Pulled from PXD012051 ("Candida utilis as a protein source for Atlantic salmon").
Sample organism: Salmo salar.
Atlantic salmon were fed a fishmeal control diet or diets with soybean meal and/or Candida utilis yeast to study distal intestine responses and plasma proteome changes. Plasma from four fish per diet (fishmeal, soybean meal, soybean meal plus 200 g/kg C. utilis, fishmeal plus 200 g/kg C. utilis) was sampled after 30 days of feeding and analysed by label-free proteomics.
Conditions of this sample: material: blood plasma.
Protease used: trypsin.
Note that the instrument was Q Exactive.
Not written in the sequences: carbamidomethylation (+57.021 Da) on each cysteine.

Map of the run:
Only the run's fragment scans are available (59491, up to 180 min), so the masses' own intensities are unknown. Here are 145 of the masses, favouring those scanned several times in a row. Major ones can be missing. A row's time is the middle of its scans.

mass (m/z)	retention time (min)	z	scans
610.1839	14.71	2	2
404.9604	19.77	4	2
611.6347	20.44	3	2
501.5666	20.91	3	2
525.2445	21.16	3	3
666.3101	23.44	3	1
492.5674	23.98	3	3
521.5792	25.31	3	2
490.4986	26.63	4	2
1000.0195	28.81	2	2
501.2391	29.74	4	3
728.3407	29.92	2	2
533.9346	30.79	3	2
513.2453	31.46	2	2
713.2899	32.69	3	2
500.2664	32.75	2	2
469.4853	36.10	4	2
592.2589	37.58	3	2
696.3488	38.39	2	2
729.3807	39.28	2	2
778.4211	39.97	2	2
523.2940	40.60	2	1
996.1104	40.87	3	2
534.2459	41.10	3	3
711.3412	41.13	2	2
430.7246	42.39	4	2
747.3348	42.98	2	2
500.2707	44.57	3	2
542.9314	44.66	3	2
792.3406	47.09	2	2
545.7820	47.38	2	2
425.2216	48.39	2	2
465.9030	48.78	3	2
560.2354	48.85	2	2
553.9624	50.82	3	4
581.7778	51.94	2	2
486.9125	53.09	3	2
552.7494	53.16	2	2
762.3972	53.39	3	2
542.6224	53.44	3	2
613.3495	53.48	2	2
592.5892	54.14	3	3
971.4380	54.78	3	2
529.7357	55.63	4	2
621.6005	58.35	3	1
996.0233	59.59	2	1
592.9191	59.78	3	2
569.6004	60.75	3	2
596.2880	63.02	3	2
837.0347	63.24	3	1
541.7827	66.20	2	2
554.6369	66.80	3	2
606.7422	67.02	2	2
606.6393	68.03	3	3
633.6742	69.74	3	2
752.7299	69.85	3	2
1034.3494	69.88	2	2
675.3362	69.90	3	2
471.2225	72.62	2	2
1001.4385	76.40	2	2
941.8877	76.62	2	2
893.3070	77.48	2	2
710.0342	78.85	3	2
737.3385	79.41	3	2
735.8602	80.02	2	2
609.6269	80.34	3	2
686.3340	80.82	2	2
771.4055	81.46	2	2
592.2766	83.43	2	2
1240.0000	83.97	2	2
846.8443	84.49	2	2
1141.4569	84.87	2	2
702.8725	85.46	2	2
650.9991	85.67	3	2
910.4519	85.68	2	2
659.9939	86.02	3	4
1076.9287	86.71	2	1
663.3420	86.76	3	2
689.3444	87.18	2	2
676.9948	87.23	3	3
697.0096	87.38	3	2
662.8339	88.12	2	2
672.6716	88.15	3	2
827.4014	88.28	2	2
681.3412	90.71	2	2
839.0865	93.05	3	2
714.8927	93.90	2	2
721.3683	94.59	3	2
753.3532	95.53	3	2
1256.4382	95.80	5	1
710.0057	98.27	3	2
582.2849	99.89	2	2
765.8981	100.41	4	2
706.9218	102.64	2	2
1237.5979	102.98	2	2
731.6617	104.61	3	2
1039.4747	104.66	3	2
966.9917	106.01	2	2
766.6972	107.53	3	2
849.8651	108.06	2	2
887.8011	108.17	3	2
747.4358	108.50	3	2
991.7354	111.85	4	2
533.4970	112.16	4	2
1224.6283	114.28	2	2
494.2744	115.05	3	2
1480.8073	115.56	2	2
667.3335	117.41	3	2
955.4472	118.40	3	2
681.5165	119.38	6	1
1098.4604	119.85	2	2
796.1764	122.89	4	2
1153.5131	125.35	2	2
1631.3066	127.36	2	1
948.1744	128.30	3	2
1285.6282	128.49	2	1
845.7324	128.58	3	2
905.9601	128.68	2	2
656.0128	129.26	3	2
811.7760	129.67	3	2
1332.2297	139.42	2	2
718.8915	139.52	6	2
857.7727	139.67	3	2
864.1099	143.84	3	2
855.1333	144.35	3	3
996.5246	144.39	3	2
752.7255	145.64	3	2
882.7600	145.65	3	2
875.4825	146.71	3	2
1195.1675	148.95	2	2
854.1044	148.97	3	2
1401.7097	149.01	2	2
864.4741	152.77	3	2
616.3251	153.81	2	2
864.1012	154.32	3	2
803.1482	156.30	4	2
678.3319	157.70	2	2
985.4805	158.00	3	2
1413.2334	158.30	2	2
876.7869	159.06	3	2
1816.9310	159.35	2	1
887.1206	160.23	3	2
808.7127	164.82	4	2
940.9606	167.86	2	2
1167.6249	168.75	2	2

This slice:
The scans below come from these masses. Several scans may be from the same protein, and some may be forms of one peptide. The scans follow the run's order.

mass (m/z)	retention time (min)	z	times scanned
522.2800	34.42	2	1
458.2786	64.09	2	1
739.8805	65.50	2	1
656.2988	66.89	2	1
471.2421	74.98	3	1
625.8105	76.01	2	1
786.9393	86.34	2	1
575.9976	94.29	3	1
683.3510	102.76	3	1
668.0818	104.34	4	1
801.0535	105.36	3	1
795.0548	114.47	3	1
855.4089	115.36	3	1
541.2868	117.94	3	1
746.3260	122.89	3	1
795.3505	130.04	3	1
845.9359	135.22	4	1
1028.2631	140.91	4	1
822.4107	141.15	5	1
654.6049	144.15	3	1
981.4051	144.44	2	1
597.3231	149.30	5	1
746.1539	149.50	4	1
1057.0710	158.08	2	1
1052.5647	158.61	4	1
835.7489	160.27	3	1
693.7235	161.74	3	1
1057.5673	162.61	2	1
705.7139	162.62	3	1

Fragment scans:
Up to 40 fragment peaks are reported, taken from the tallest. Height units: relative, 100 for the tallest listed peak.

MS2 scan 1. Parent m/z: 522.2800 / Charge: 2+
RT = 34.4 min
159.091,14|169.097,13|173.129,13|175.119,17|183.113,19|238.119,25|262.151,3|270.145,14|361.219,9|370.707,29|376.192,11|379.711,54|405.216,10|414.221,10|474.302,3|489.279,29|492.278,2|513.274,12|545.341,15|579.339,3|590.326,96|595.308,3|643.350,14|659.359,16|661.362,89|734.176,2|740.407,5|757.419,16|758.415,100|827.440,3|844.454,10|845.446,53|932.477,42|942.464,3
Call: QASPDAIVSR (prob. 0.99)
Protein: Apolipoprotein B-100 (apoba, A0A1S3SQ44)
What each peak is:
m/z 175.119: y1
m/z 262.151: y2
m/z 361.219: y3
m/z 474.302: y4
m/z 513.274: prec-H2O(2+)
m/z 545.341: y5
m/z 757.419: y7
m/z 844.454: y8

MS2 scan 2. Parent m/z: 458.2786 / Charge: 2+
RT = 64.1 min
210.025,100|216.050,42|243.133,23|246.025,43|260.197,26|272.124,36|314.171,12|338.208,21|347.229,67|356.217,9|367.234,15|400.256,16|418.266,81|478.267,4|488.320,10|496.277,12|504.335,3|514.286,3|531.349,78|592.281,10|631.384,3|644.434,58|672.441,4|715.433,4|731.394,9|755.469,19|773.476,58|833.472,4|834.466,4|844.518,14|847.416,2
Call: AAELLASLK (prob. 0.99)
Protein: Apolipoprotein B-100 (apoba, A0A1S3SQ44)
What each peak is:
m/z 243.133: internal-EL
m/z 260.197: y2
m/z 272.124: b3
m/z 314.171: internal-AEL
m/z 338.208: internal-ELL-H2O
m/z 347.229: y3
m/z 356.217: internal-ELL
m/z 400.256: y4-H2O
m/z 418.266: y4
m/z 531.349: y5
m/z 644.434: y6
m/z 755.469: y7-H2O
m/z 773.476: y7
m/z 844.518: y8

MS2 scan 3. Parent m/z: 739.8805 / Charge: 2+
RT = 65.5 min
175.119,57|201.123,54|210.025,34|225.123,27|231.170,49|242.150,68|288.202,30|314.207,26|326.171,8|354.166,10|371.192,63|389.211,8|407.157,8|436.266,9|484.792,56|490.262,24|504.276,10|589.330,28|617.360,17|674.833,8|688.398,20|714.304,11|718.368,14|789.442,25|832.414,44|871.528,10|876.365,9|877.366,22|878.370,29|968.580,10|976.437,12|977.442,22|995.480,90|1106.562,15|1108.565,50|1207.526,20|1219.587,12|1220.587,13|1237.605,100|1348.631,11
Call: IQEIYNEVTVDR (prob. 0.99)
Protein: Apolipoprotein B-100 (apoba, A0A1S3SQ44)
What each peak is:
m/z 175.119: y1
m/z 201.123: internal-VT
m/z 225.123: b2-NH3
m/z 242.150: b2
m/z 354.166: b3-NH3
m/z 371.192: b3
m/z 389.211: y3
m/z 407.157: internal-YNE
m/z 490.262: y4
m/z 589.330: y5
m/z 718.368: y6
m/z 832.414: y7
m/z 995.480: y8
m/z 1108.565: y9
m/z 1219.587: y10-H2O
m/z 1220.587: y10-NH3
m/z 1237.605: y10
m/z 1348.631: y11-NH3

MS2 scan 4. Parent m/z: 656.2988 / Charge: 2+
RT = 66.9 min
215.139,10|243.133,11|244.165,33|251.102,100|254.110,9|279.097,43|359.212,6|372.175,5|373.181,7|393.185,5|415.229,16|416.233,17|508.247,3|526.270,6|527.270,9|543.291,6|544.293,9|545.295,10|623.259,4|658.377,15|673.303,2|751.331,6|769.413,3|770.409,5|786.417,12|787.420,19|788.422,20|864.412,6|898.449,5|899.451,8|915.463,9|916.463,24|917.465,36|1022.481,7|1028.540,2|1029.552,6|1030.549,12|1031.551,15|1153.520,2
Call: SAMSAIQDEMTK (prob. 0.90)
Protein: Apolipoprotein B-100 (apoba, A0A1S3SQ44)
What each peak is:
m/z 508.247: y4
m/z 751.331: y6
m/z 864.412: y7
m/z 1022.481: y9
m/z 1153.520: y10

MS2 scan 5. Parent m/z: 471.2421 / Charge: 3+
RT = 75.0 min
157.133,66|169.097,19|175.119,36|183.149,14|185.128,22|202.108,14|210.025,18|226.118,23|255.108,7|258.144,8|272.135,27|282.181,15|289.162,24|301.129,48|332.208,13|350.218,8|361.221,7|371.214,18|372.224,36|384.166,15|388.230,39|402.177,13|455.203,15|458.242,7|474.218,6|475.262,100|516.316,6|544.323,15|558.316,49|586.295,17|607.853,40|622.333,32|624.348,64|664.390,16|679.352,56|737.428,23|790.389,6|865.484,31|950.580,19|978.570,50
Call: YHTAIFGFSVNR (prob. 0.99)
Protein: Apolipoprotein B-100 (apoba, A0A1S3SQ44)
What each peak is:
m/z 157.133: internal-AI-CO
m/z 175.119: y1
m/z 185.128: internal-AI
m/z 272.135: y2-NH3
m/z 289.162: y2
m/z 301.129: b2
m/z 384.166: b3-H2O
m/z 388.230: y3
m/z 402.177: b3
m/z 455.203: b4-H2O
m/z 475.262: y4
m/z 586.295: b5
m/z 622.333: y5
m/z 679.352: y6
m/z 790.389: b7

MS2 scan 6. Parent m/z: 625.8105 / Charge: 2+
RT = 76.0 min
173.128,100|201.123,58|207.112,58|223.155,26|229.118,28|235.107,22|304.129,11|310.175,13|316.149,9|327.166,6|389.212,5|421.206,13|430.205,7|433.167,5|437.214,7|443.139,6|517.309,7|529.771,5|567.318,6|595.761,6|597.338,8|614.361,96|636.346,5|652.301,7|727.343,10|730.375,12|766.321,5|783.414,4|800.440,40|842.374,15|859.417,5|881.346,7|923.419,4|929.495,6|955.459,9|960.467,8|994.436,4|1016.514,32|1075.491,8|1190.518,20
Call: SFSEWPTQIR (prob. 0.99)
Protein: Apolipoprotein B-100 (apoba, A0A1S3SQ44)
What each peak is:
m/z 207.112: a2
m/z 235.107: b2
m/z 304.129: b3-H2O
m/z 327.166: internal-PTQ
m/z 433.167: b4-H2O
m/z 517.309: y4
m/z 597.338: y5-NH3
m/z 614.361: y5
m/z 783.414: y6-NH3
m/z 800.440: y6
m/z 1016.514: y8

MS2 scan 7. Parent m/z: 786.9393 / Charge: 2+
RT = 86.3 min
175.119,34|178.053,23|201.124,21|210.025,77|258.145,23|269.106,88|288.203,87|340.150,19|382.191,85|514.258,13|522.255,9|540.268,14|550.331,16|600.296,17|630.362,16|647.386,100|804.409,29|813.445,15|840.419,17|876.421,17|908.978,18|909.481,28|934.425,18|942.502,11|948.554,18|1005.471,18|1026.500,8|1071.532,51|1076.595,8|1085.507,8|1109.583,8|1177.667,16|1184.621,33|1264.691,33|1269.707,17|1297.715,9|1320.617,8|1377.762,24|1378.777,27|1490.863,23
Call: RLEDVSLEELIQK at M+1 (prob. 0.80)
Protein: Apolipoprotein B-100 (apoba, A0A1S3SQ44), if the peptide is right
What each peak is:
m/z 258.145: y2-NH3
m/z 514.258: b4
m/z 813.445: b7
m/z 942.502: b8
m/z 1071.532: b9
m/z 1184.621: b10
m/z 1269.707: a11
m/z 1297.715: b11

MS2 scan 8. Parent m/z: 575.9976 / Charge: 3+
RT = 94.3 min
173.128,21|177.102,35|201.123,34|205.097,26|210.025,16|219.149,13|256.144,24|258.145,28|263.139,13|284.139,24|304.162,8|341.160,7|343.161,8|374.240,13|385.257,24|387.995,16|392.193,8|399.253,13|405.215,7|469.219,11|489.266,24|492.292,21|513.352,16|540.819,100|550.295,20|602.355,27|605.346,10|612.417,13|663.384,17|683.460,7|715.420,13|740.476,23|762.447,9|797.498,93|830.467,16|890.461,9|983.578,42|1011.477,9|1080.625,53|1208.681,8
Call: GFISLGAPWGGAVKPIR (prob. 0.85); or GFISLGAPWGGAVKPLR (prob. 0.10)
The sequence fits with Ile and with Leu.
Protein: Phosphatidylcholine-sterol acyltransferase (lcat, A0A1S3KMB6)
What each peak is (best match):
m/z 173.128: internal-IS-CO
m/z 177.102: a2
m/z 201.123: internal-IS
m/z 205.097: b2
m/z 256.144: internal-PW-CO
m/z 258.145: internal-SLG
m/z 284.139: internal-PW
m/z 341.160: internal-PWG
m/z 385.257: y3
m/z 399.253: y8(2+)
m/z 405.215: b4
m/z 469.219: internal-PWGGA
m/z 492.292: y9(2+)
m/z 513.352: y4
m/z 540.819: y10(2+)
m/z 612.417: y5
m/z 683.460: y6
m/z 740.476: y7
m/z 797.498: y8
m/z 983.578: y9
m/z 1080.625: y10
m/z 1208.681: y12

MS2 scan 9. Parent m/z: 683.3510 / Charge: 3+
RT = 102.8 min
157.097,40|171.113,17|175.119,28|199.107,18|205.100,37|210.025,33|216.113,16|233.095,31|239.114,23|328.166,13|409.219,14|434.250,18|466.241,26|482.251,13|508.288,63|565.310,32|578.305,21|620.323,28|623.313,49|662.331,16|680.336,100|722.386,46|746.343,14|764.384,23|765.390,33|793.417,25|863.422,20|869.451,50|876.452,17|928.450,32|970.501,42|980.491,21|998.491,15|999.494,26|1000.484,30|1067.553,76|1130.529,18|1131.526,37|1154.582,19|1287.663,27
Call: HTLNVDITSPTFVDVSFR (prob. 0.99)
Protein: Apolipoprotein B-100 (apoba, A0A1S3SQ44)
What each peak is:
m/z 171.113: internal-PT-CO
m/z 175.119: y1
m/z 199.107: internal-PT
m/z 239.114: b2
m/z 409.219: y3
m/z 466.241: b4
m/z 482.251: b9-H2O(2+)
m/z 508.288: y4
m/z 565.310: b5
m/z 623.313: y5
m/z 662.331: b6-H2O
m/z 680.336: b6
m/z 722.386: y6
m/z 793.417: b7
m/z 869.451: y7
m/z 876.452: b8-H2O
m/z 970.501: y8
m/z 1067.553: y9
m/z 1154.582: y10

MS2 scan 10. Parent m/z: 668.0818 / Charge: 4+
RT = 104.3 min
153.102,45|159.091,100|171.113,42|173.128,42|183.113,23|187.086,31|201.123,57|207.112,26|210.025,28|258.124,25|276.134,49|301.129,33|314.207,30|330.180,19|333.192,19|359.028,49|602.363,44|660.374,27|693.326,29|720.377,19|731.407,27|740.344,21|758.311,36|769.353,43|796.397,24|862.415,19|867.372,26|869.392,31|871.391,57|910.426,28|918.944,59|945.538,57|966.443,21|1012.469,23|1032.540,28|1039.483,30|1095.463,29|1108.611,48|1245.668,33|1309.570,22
Call: LSFQVAWNMNTMHYTIEGLKER at M+1 (prob. 0.90)
Protein: Apolipoprotein B-100 (apoba, A0A1S3SQ44)
What each peak is:
m/z 159.091: Imm-W
m/z 171.113: internal-VA
m/z 173.128: a2
m/z 183.113: b2-H2O
m/z 201.123: b2
m/z 258.124: internal-AW
m/z 276.134: internal-FQ
m/z 301.129: internal-WN
m/z 330.180: b3-H2O
m/z 602.363: y5
m/z 731.407: y6
m/z 796.397: y13(2+)
m/z 910.426: y15-NH3(2+)
m/z 918.944: y15(2+)
m/z 945.538: y8
m/z 1108.611: y9
m/z 1245.668: y10

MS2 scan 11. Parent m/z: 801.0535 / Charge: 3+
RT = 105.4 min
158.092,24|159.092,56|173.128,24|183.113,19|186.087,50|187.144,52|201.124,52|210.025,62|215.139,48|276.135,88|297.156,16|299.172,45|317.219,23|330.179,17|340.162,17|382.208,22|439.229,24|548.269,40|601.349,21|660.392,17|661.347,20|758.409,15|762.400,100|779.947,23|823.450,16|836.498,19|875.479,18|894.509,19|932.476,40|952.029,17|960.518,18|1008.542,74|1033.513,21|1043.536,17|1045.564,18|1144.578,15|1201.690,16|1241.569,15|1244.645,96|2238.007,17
Call: LSFQVAWN(deam)M(ox)NTMHYTIEGLK at M+1 (prob. 0.25); or LSFQVAWNM(ox)N(deam)TMHYTIEGLK at M+1 (prob. 0.20); or LSFQVAWNM(ox)NTMHYTIEGLK at M+2 (prob. 0.20); or LSFQVAWNMNTM(ox)HYTIEGLK at M+2 (prob. 0.15)
Protein: Apolipoprotein B-100 (apoba, A0A1S3SQ44), if the peptide is right
What each peak is (best match):
m/z 159.092: Imm-W
m/z 173.128: a2
m/z 183.113: b2-H2O
m/z 201.124: b2
m/z 317.219: y3
m/z 330.179: b3-H2O
m/z 660.392: y6
m/z 823.450: y7
m/z 960.518: y8

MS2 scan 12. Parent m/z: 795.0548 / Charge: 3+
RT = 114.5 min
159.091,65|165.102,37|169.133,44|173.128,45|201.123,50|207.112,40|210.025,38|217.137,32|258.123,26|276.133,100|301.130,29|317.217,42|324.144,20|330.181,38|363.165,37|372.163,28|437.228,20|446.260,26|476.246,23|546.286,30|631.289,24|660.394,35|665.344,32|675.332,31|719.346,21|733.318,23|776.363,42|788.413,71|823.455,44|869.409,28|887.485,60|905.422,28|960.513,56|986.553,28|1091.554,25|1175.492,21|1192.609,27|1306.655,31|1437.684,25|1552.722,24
Call: LSFQVAWNMNTMHYTIEGLK (prob. 0.99)
Protein: Apolipoprotein B-100 (apoba, A0A1S3SQ44)
What each peak is:
m/z 159.091: Imm-W
m/z 173.128: a2
m/z 201.123: b2
m/z 258.123: internal-AW
m/z 276.133: internal-FQ
m/z 301.130: internal-WN
m/z 317.217: y3
m/z 330.181: b3-H2O
m/z 363.165: internal-SFQ
m/z 446.260: y4
m/z 476.246: b4
m/z 546.286: y9(2+)
m/z 660.394: y6
m/z 719.346: y12(2+)
m/z 776.363: y13(2+)
m/z 823.455: y7
m/z 869.409: y14(2+)
m/z 960.513: y8
m/z 1091.554: y9
m/z 1192.609: y10
m/z 1306.655: y11
m/z 1437.684: y12

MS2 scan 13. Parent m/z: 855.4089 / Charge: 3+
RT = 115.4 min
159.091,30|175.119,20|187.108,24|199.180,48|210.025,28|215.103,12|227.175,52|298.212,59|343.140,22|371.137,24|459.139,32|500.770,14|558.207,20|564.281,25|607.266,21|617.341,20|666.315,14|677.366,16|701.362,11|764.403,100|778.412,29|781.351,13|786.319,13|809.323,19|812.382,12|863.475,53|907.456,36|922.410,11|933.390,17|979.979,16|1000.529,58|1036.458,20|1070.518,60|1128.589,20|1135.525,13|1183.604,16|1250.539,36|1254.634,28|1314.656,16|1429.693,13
Call: CN(-nh3)LVHSDINVDWQHVFSQNLR (prob. 0.70)
Protein: Apolipoprotein B-100 (apoba, A0A1S3SQ44), if the peptide is right
What each peak is:
m/z 159.091: Imm-W
m/z 175.119: y1
m/z 187.108: internal-VD-CO
m/z 215.103: internal-VD
m/z 343.140: a3
m/z 371.137: b3
m/z 500.770: y8(2+)
m/z 607.266: b5
m/z 617.341: y5
m/z 764.403: y6
m/z 809.323: b7
m/z 863.475: y7
m/z 922.410: b8
m/z 1000.529: y8
m/z 1036.458: b9
m/z 1128.589: y9
m/z 1135.525: b10
m/z 1250.539: b11
m/z 1314.656: y10
m/z 1429.693: y11

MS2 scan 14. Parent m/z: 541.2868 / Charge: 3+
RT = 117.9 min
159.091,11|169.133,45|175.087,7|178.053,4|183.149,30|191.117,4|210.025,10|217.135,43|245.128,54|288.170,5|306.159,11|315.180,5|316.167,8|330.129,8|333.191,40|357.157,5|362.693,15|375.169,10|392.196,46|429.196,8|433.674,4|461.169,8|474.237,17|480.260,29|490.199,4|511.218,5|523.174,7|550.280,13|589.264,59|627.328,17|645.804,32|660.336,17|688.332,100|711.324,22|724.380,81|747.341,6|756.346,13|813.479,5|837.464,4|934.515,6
Call: KMDVDVPLPFFWK (prob. 0.99)
Protein: Apolipoprotein B-100 (apoba, A0A1S3SQ44)
What each peak is:
m/z 159.091: Imm-W
m/z 217.135: internal-PF-CO
m/z 245.128: internal-PF
m/z 315.180: y2-H2O
m/z 316.167: y2-NH3
m/z 330.129: internal-DVD
m/z 333.191: y2
m/z 357.157: b3-H2O
m/z 362.693: y5(2+)
m/z 375.169: b3
m/z 392.196: internal-PFF
m/z 429.196: internal-DVDV
m/z 461.169: internal-MDVD
m/z 474.237: b4
m/z 480.260: y3
m/z 589.264: b5
m/z 627.328: y4
m/z 660.336: a6
m/z 688.332: b6
m/z 724.380: y5
m/z 837.464: y6
m/z 934.515: y7

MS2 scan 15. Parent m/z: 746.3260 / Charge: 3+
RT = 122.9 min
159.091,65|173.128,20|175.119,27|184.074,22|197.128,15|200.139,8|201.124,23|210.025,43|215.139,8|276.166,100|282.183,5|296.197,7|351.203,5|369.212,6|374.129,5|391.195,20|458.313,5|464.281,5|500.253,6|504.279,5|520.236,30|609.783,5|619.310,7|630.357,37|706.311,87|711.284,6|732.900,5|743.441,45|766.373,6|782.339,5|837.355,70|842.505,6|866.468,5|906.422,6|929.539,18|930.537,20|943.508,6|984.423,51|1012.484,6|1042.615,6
Call: FKDIDFEDGWFMWEDTR (prob. 0.99)
Protein: Phosphatidylcholine-sterol acyltransferase (lcat, A0A1S3KMB6)
What each peak is:
m/z 159.091: Imm-W
m/z 175.119: y1
m/z 276.166: b2
m/z 391.195: b3
m/z 504.279: b4
m/z 520.236: y4
m/z 619.310: b5
m/z 706.311: y5
m/z 766.373: b6
m/z 837.355: y6
m/z 984.423: y7

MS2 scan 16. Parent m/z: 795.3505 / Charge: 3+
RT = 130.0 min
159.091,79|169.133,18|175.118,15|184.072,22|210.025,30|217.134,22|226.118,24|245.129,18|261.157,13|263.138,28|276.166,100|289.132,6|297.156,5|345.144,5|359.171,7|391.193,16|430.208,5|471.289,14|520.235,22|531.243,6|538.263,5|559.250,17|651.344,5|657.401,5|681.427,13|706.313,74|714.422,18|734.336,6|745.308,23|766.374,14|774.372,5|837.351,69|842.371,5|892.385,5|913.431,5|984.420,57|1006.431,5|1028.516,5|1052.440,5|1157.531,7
Relative to scan 15, this peptide measures about 147.07 Da heavier. Shared peaks include that scan's y1, y4, y5, y6 and y7. Moved by the same mass: scan 15's b3 to 538.263 (b4 here), b4 to 651.344 (b5 here), b5 to 766.374 (b6 here), b6 to 913.431 (b7 here).
Call: FFKDIDFEDGWFMWEDTR (prob. 0.99)
Protein: Phosphatidylcholine-sterol acyltransferase (lcat, A0A1S3KMB6)
What each peak is:
m/z 159.091: Imm-W
m/z 175.118: y1
m/z 276.166: y2
m/z 345.144: y5-NH3(2+)
m/z 391.193: y3
m/z 520.235: y4
m/z 538.263: b4
m/z 651.344: b5
m/z 706.313: y5
m/z 766.374: b6
m/z 837.351: y6
m/z 913.431: b7
m/z 984.420: y7

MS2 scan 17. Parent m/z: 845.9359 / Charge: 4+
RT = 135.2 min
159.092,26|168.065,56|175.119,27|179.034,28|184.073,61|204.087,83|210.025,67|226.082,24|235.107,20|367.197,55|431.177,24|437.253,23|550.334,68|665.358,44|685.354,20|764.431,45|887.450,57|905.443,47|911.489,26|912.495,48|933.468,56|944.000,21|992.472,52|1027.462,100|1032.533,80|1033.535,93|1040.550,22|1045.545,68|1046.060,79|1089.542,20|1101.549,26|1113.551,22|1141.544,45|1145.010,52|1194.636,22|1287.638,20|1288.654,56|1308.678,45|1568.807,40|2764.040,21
Call: KDGITTSMASPSIGFLGFLFTWRSPSQVYGK at M+2 (prob. 0.60)
Protein: Apolipoprotein B-100 (apoba, A0A1S3SQ44), if the peptide is right
What each peak is:
m/z 159.092: Imm-W
m/z 367.197: y3
m/z 685.354: b7-H2O
m/z 905.443: b9
m/z 992.472: b10
m/z 1045.545: y18(2+)
m/z 1089.542: b11
m/z 1308.678: y11
m/z 1568.807: y13

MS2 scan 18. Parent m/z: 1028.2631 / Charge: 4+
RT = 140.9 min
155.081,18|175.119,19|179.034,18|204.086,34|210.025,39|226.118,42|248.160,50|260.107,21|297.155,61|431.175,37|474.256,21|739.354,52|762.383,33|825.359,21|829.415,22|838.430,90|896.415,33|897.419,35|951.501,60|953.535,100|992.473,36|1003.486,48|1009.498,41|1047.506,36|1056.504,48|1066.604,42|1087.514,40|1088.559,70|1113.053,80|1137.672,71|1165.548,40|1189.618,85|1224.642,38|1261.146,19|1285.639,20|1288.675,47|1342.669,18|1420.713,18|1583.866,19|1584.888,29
Call: VPGFGQTYSVEFLDTNKLSGYFHTMVTHLVNMGYVR at M+2 (prob. 0.80); or VPGFGQTYSVEFLDTN(deam)KLSGYFHTMVTHLVNMGYVR at M+1 (prob. 0.10)
Deamidation and a 13C precursor both add about 1 Da.
Protein: Phosphatidylcholine-sterol acyltransferase (lcat, A0A1S3KMB6)
What each peak is (best match):
m/z 155.081: internal-PG
m/z 175.119: y1
m/z 739.354: y6
m/z 829.415: y14(2+)
m/z 838.430: y7
m/z 951.501: y8
m/z 1047.506: y18-H2O(2+)
m/z 1056.504: y18(2+)
m/z 1088.559: y9
m/z 1113.053: y19(2+)
m/z 1165.548: b11
m/z 1189.618: y10
m/z 1285.639: y33(3+)
m/z 1288.675: y11

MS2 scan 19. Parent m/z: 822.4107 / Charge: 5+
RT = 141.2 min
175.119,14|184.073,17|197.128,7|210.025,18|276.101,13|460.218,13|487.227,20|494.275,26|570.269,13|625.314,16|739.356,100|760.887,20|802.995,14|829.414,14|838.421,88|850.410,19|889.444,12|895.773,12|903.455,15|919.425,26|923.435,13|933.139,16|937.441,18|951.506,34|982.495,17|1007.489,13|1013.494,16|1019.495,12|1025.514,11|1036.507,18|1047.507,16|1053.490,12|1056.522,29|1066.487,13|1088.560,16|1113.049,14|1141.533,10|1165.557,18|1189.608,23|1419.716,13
Call: VPGFGQTYSVEFLDTNKLSGYFHTMVTHLVNMGYVR (prob. 0.98)
Protein: Phosphatidylcholine-sterol acyltransferase (lcat, A0A1S3KMB6)
What each peak is:
m/z 175.119: y1
m/z 197.128: b2
m/z 487.227: internal-PGFGQ
m/z 494.275: y4
m/z 625.314: y5
m/z 739.356: y6
m/z 760.887: y13(2+)
m/z 829.414: y14(2+)
m/z 838.421: y7
m/z 850.410: b8
m/z 919.425: b9-H2O
m/z 937.441: b9
m/z 951.506: y8
m/z 1007.489: b27(3+)
m/z 1019.495: b10-NH3
m/z 1036.507: b10
m/z 1047.507: y18-H2O(2+)
m/z 1056.522: y18(2+)
m/z 1088.560: y9
m/z 1113.049: y19(2+)
m/z 1165.557: b11
m/z 1189.608: y10
m/z 1419.716: y12

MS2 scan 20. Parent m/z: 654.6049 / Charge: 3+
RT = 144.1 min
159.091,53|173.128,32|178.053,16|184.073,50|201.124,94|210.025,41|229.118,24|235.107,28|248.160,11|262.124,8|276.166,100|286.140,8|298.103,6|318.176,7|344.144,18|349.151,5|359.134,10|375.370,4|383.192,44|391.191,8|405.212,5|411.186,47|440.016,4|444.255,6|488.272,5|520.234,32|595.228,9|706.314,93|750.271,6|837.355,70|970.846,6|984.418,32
Compared with scan 15, this peptide measures about 275.16 Da lighter. The peaks in common include that scan's y4, y5, y6 and y7. Shifted by that mass: that scan's b4 to 229.118 (b2 here), b5 to 344.144 (b3 here).
Call: DIDFEDGWFMWEDTR (prob. 0.99)
Protein: Phosphatidylcholine-sterol acyltransferase (lcat, A0A1S3KMB6)
What each peak is:
m/z 159.091: Imm-W
m/z 201.124: a2
m/z 229.118: b2
m/z 276.166: y2
m/z 344.144: b3
m/z 359.134: internal-DGW
m/z 391.191: y3
m/z 520.234: y4
m/z 706.314: y5
m/z 837.355: y6
m/z 984.418: y7

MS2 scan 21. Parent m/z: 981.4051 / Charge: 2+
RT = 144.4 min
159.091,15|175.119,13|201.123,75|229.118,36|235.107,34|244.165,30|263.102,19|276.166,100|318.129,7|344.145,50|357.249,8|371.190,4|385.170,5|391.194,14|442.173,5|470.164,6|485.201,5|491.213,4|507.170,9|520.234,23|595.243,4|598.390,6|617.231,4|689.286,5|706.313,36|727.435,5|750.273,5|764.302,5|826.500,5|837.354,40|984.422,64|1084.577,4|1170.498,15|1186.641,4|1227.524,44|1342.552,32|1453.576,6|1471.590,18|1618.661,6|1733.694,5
The same neutral mass as scan 20, at another charge and at about the same time. Recurring here: that scan's b2, b3, y2, y3, y4, y5, y6 and y7.
Call: DIDFEDGWFMWEDTR (prob. 0.99)
Protein: Phosphatidylcholine-sterol acyltransferase (lcat, A0A1S3KMB6)
What each peak is:
m/z 159.091: Imm-W
m/z 175.119: y1
m/z 201.123: a2
m/z 229.118: b2
m/z 235.107: internal-DF-CO
m/z 263.102: internal-DF
m/z 276.166: y2
m/z 318.129: internal-MW
m/z 344.145: b3
m/z 391.194: y3
m/z 491.213: b4
m/z 507.170: internal-DFED
m/z 520.234: y4
m/z 689.286: y5-NH3
m/z 706.313: y5
m/z 837.354: y6
m/z 984.422: y7
m/z 1170.498: y8
m/z 1227.524: y9
m/z 1342.552: y10
m/z 1453.576: y11-H2O
m/z 1471.590: y11
m/z 1618.661: y12
m/z 1733.694: y13

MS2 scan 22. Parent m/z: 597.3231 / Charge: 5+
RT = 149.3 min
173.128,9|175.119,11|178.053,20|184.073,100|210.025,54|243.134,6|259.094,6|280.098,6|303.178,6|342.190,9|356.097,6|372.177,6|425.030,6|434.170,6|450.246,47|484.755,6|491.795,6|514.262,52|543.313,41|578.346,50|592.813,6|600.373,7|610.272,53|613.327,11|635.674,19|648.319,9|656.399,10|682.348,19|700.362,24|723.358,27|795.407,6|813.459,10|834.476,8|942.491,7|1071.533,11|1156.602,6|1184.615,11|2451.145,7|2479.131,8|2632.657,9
Call: RLEDVSLEELIQKVHDLLQLCFQR at M+1 (prob. 0.95)
Protein: Apolipoprotein B-100 (apoba, A0A1S3SQ44)
What each peak is:
m/z 175.119: y1
m/z 243.134: internal-LE
m/z 259.094: internal-EE
m/z 303.178: y2
m/z 372.177: internal-LEE
m/z 450.246: y3
m/z 514.262: b4
m/z 592.813: b10(2+)
m/z 610.272: y4
m/z 613.327: b5
m/z 635.674: b16(3+)
m/z 682.348: b6-H2O
m/z 700.362: b6
m/z 723.358: y5
m/z 942.491: b8
m/z 1071.533: b9
m/z 1184.615: b10

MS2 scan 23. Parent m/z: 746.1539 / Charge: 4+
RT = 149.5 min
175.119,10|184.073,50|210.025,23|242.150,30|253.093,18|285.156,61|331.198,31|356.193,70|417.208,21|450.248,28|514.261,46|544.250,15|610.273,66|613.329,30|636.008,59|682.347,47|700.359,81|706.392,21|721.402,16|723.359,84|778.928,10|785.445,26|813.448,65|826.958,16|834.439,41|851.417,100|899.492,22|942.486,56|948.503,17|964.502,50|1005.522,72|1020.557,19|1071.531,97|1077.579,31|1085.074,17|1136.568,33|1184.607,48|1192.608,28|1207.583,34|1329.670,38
Call: RLEDVSLEELIQKVHDLLQLCFQR (prob. 0.99)
Protein: Apolipoprotein B-100 (apoba, A0A1S3SQ44)
What each peak is:
m/z 175.119: y1
m/z 242.150: internal-IQ
m/z 253.093: internal-HD
m/z 450.248: y3
m/z 514.261: b4
m/z 610.273: y4
m/z 613.329: b5
m/z 682.347: b6-H2O
m/z 700.359: b6
m/z 723.359: y5
m/z 778.928: y12(2+)
m/z 785.445: a7
m/z 813.448: b7
m/z 826.958: b14(2+)
m/z 834.439: y13-NH3(2+)
m/z 851.417: y6
m/z 899.492: y14(2+)
m/z 942.486: b8
m/z 964.502: y7
m/z 1020.557: y16(2+)
m/z 1071.531: b9
m/z 1077.579: y8
m/z 1085.074: y17(2+)
m/z 1184.607: b10
m/z 1192.608: y9
m/z 1329.670: y10

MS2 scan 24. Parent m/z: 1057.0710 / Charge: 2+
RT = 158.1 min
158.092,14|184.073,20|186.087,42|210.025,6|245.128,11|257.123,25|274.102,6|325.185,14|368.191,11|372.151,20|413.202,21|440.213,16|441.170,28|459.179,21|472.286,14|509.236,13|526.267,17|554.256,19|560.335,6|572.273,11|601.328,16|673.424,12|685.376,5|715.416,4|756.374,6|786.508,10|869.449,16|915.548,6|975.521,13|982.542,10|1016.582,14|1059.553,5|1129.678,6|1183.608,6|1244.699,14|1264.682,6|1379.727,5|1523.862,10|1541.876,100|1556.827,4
Call: NAADSIPSIDITELLNSVLK (prob. 0.99)
Protein: Apolipoprotein B-100 (apoba, A0A1S3SQ44)
What each peak is:
m/z 158.092: a2
m/z 186.087: b2
m/z 257.123: b3
m/z 274.102: internal-ADS
m/z 372.151: b4
m/z 413.202: internal-DSIP
m/z 441.170: b5-H2O
m/z 459.179: b5
m/z 554.256: b6-H2O
m/z 560.335: y5
m/z 572.273: b6
m/z 673.424: y6
m/z 786.508: y7
m/z 869.449: b9
m/z 915.548: y8
m/z 1016.582: y9
m/z 1129.678: y10
m/z 1244.699: y11
m/z 1523.862: y14-H2O
m/z 1541.876: y14

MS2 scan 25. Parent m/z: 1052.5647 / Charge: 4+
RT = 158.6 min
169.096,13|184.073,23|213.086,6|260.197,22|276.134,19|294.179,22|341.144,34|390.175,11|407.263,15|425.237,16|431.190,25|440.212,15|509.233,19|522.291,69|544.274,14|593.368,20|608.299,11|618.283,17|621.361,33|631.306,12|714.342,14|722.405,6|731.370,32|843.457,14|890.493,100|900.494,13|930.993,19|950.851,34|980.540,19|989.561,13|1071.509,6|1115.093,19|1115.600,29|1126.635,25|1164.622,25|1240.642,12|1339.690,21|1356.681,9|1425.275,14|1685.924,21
Call: FQNIDLPDQVSVPPVIDVPAFDLPFTTLHVPAFSIDLK at M+2 (prob. 0.90)
Protein: Apolipoprotein B-100 (apoba, A0A1S3SQ44)
What each peak is:
m/z 169.096: internal-PA
m/z 213.086: internal-PD
m/z 260.197: y2
m/z 276.134: b2
m/z 294.179: internal-VPP
m/z 341.144: internal-PDQ
m/z 390.175: b3
m/z 407.263: internal-PPVI
m/z 425.237: internal-PVID
m/z 431.190: internal-PAFD
m/z 440.212: internal-PDQV
m/z 522.291: internal-PPVID
m/z 544.274: internal-PAFDL
m/z 618.283: b5
m/z 621.361: internal-PPVIDV
m/z 631.306: internal-PAFSID
m/z 714.342: b6-NH3
m/z 722.405: y6
m/z 731.370: b6
m/z 843.457: y15(2+)
m/z 890.493: y8
m/z 989.561: y9
m/z 1071.509: b9
m/z 1115.093: y20(2+)
m/z 1115.600: y20(2+) isotope
m/z 1126.635: y10
m/z 1164.622: y21(2+)
m/z 1356.681: b12
m/z 1425.275: y26(2+)
m/z 1685.924: y15

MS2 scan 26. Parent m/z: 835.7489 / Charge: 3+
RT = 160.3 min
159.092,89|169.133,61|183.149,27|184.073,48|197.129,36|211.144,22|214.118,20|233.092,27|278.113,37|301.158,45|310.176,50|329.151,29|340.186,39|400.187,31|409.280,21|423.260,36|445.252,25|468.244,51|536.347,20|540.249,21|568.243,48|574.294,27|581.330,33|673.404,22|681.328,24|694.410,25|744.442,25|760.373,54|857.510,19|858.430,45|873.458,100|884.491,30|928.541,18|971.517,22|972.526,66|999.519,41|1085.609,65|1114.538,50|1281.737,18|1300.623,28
Call: YNPLEQLIYAWDDGYQILYK (prob. 0.99)
Protein: Olfactomedin-like protein 3A (olfml3b, A0A1S3LAK8)
What each peak is:
m/z 159.092: Imm-W
m/z 278.113: b2
m/z 310.176: y2
m/z 340.186: internal-PLE
m/z 423.260: y3
m/z 468.244: internal-PLEQ
m/z 536.347: y4
m/z 581.330: internal-PLEQL
m/z 694.410: internal-PLEQLI
m/z 858.430: b7
m/z 884.491: y7
m/z 971.517: b8
m/z 999.519: y8
m/z 1114.538: y9
m/z 1300.623: y10

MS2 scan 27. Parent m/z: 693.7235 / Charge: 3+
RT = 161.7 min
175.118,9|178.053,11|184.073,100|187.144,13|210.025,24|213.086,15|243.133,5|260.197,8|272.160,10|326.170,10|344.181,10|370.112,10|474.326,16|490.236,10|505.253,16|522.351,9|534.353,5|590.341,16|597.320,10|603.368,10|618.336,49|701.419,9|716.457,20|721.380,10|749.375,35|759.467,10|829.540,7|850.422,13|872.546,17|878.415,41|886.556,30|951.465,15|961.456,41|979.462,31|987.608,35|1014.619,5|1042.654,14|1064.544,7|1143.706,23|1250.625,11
Call: RFSNLMETITGIIETLIK (prob. 0.99)
Protein: Apolipoprotein B-100 (apoba, A0A1S3SQ44)
What each peak is:
m/z 187.144: y3(2+)
m/z 243.133: internal-IE
m/z 260.197: y2
m/z 272.160: internal-ITG
m/z 326.170: internal-ETI-H2O
m/z 344.181: internal-ETI
m/z 474.326: y4
m/z 490.236: b8(2+)
m/z 505.253: b4
m/z 590.341: a5
m/z 603.368: y5
m/z 618.336: b5
m/z 716.457: y6
m/z 721.380: a6
m/z 749.375: b6
m/z 829.540: y7
m/z 850.422: a7
m/z 878.415: b7
m/z 886.556: y8
m/z 951.465: a8
m/z 961.456: b8-H2O
m/z 979.462: b8
m/z 987.608: y9
m/z 1250.625: b11

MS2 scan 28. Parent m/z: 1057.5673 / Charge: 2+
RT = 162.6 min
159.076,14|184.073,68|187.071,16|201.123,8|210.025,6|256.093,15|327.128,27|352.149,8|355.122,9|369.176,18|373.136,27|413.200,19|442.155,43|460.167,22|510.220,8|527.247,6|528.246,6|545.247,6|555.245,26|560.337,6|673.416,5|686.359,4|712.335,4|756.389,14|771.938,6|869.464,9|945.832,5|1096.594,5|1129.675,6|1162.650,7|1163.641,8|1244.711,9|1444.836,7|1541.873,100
Relative to scan 24, the neutral mass is about 0.99 Da heavier. Recurring here: scan 24's y5, y6, y10, y11 and y14. Moved by the same mass: that scan's b4 to 373.136, b5 to 460.167.
Call: N(deam)AADSIPSIDITELLNSVLK (prob. 0.90)
Protein: Apolipoprotein B-100 (apoba, A0A1S3SQ44)
What each peak is:
m/z 159.076: a2
m/z 187.071: b2
m/z 201.123: internal-SI
m/z 355.122: b4-H2O
m/z 373.136: b4
m/z 413.200: internal-DSIP
m/z 442.155: b5-H2O
m/z 460.167: b5
m/z 555.245: b6-H2O
m/z 560.337: y5
m/z 673.416: y6
m/z 1129.675: y10
m/z 1244.711: y11
m/z 1444.836: y13
m/z 1541.873: y14

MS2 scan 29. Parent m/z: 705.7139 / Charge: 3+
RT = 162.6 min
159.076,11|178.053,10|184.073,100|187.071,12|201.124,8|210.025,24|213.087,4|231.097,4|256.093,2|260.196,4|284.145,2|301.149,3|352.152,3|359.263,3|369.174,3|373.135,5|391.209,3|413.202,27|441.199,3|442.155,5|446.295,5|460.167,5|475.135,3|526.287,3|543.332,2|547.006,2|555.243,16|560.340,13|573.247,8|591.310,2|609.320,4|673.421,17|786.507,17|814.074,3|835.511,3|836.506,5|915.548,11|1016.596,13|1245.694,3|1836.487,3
Call: N(deam)AADSIPSIDITELLNSVLK at M+1 (prob. 0.90)
Protein: Apolipoprotein B-100 (apoba, A0A1S3SQ44)
What each peak is:
m/z 159.076: a2
m/z 187.071: b2
m/z 260.196: y2
m/z 301.149: internal-NSV
m/z 359.263: y3
m/z 373.135: b4
m/z 413.202: internal-DSIP
m/z 442.155: b5-H2O
m/z 446.295: y4
m/z 460.167: b5
m/z 526.287: internal-PSIDI
m/z 555.243: b6-H2O
m/z 560.340: y5
m/z 573.247: b6
m/z 673.421: y6
m/z 786.507: y7
m/z 915.548: y8
m/z 1016.596: y9

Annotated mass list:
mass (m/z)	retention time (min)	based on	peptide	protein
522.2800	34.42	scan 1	QASPDAIVSR	apoba
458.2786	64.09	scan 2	AAELLASLK	apoba
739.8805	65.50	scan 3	IQEIYNEVTVDR	apoba
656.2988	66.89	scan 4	SAMSAIQDEMTK	apoba
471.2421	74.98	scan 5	YHTAIFGFSVNR	apoba
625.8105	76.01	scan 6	SFSEWPTQIR	apoba
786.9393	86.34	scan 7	RLEDVSLEELIQK at M+1 (uncertain)	apoba, if the peptide is right
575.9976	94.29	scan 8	GFISLGAPWGGAVKPIR	lcat
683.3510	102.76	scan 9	HTLNVDITSPTFVDVSFR	apoba
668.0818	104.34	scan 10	LSFQVAWNMNTMHYTIEGLKER at M+1	apoba
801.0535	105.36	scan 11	LSFQVAWN(deam)M(ox)NTMHYTIEGLK at M+1 (only a guess)	apoba, if the peptide is right
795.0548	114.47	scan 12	LSFQVAWNMNTMHYTIEGLK	apoba
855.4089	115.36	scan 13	CN(-nh3)LVHSDINVDWQHVFSQNLR (uncertain)	apoba, if the peptide is right
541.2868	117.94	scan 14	KMDVDVPLPFFWK	apoba
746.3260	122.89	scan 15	FKDIDFEDGWFMWEDTR	lcat
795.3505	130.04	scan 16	FFKDIDFEDGWFMWEDTR	lcat
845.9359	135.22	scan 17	KDGITTSMASPSIGFLGFLFTWRSPSQVYGK at M+2 (uncertain)	apoba, if the peptide is right
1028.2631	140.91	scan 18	VPGFGQTYSVEFLDTNKLSGYFHTMVTHLVNMGYVR at M+2 (uncertain)	lcat
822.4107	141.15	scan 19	VPGFGQTYSVEFLDTNKLSGYFHTMVTHLVNMGYVR	lcat
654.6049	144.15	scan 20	DIDFEDGWFMWEDTR	lcat
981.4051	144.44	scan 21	DIDFEDGWFMWEDTR	lcat
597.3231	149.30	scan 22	RLEDVSLEELIQKVHDLLQLCFQR at M+1	apoba
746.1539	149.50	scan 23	RLEDVSLEELIQKVHDLLQLCFQR	apoba
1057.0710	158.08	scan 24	NAADSIPSIDITELLNSVLK	apoba
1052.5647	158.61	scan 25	FQNIDLPDQVSVPPVIDVPAFDLPFTTLHVPAFSIDLK at M+2	apoba
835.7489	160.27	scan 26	YNPLEQLIYAWDDGYQILYK	olfml3b
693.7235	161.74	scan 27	RFSNLMETITGIIETLIK	apoba
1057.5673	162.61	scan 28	N(deam)AADSIPSIDITELLNSVLK	apoba
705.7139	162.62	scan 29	N(deam)AADSIPSIDITELLNSVLK at M+1	apoba

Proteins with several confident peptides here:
- Scans 1, 2, 3, 4, 5, 6, 9, 10, 12, 14, 22, 23, 24, 25, 27, 28 and 29: 14 peptides of Apolipoprotein B-100 (apoba, A0A1S3SQ44). These scans cover residues 3699-3736, 3938-3965, 4028-4049, 4064-4075, 4112-4131, 4170-4187, 4211-4222, 4226-4258, 4291-4302 and 4346-4368 of its 4369 residues. Scans 7, 11, 13 and 17 may belong here too.
- Scans 8, 15, 16, 18, 19, 20 and 21: 5 peptides of Phosphatidylcholine-sterol acyltransferase (lcat, A0A1S3KMB6). These scans cover residues 123-158, 228-244 and 304-321 of its 456 residues.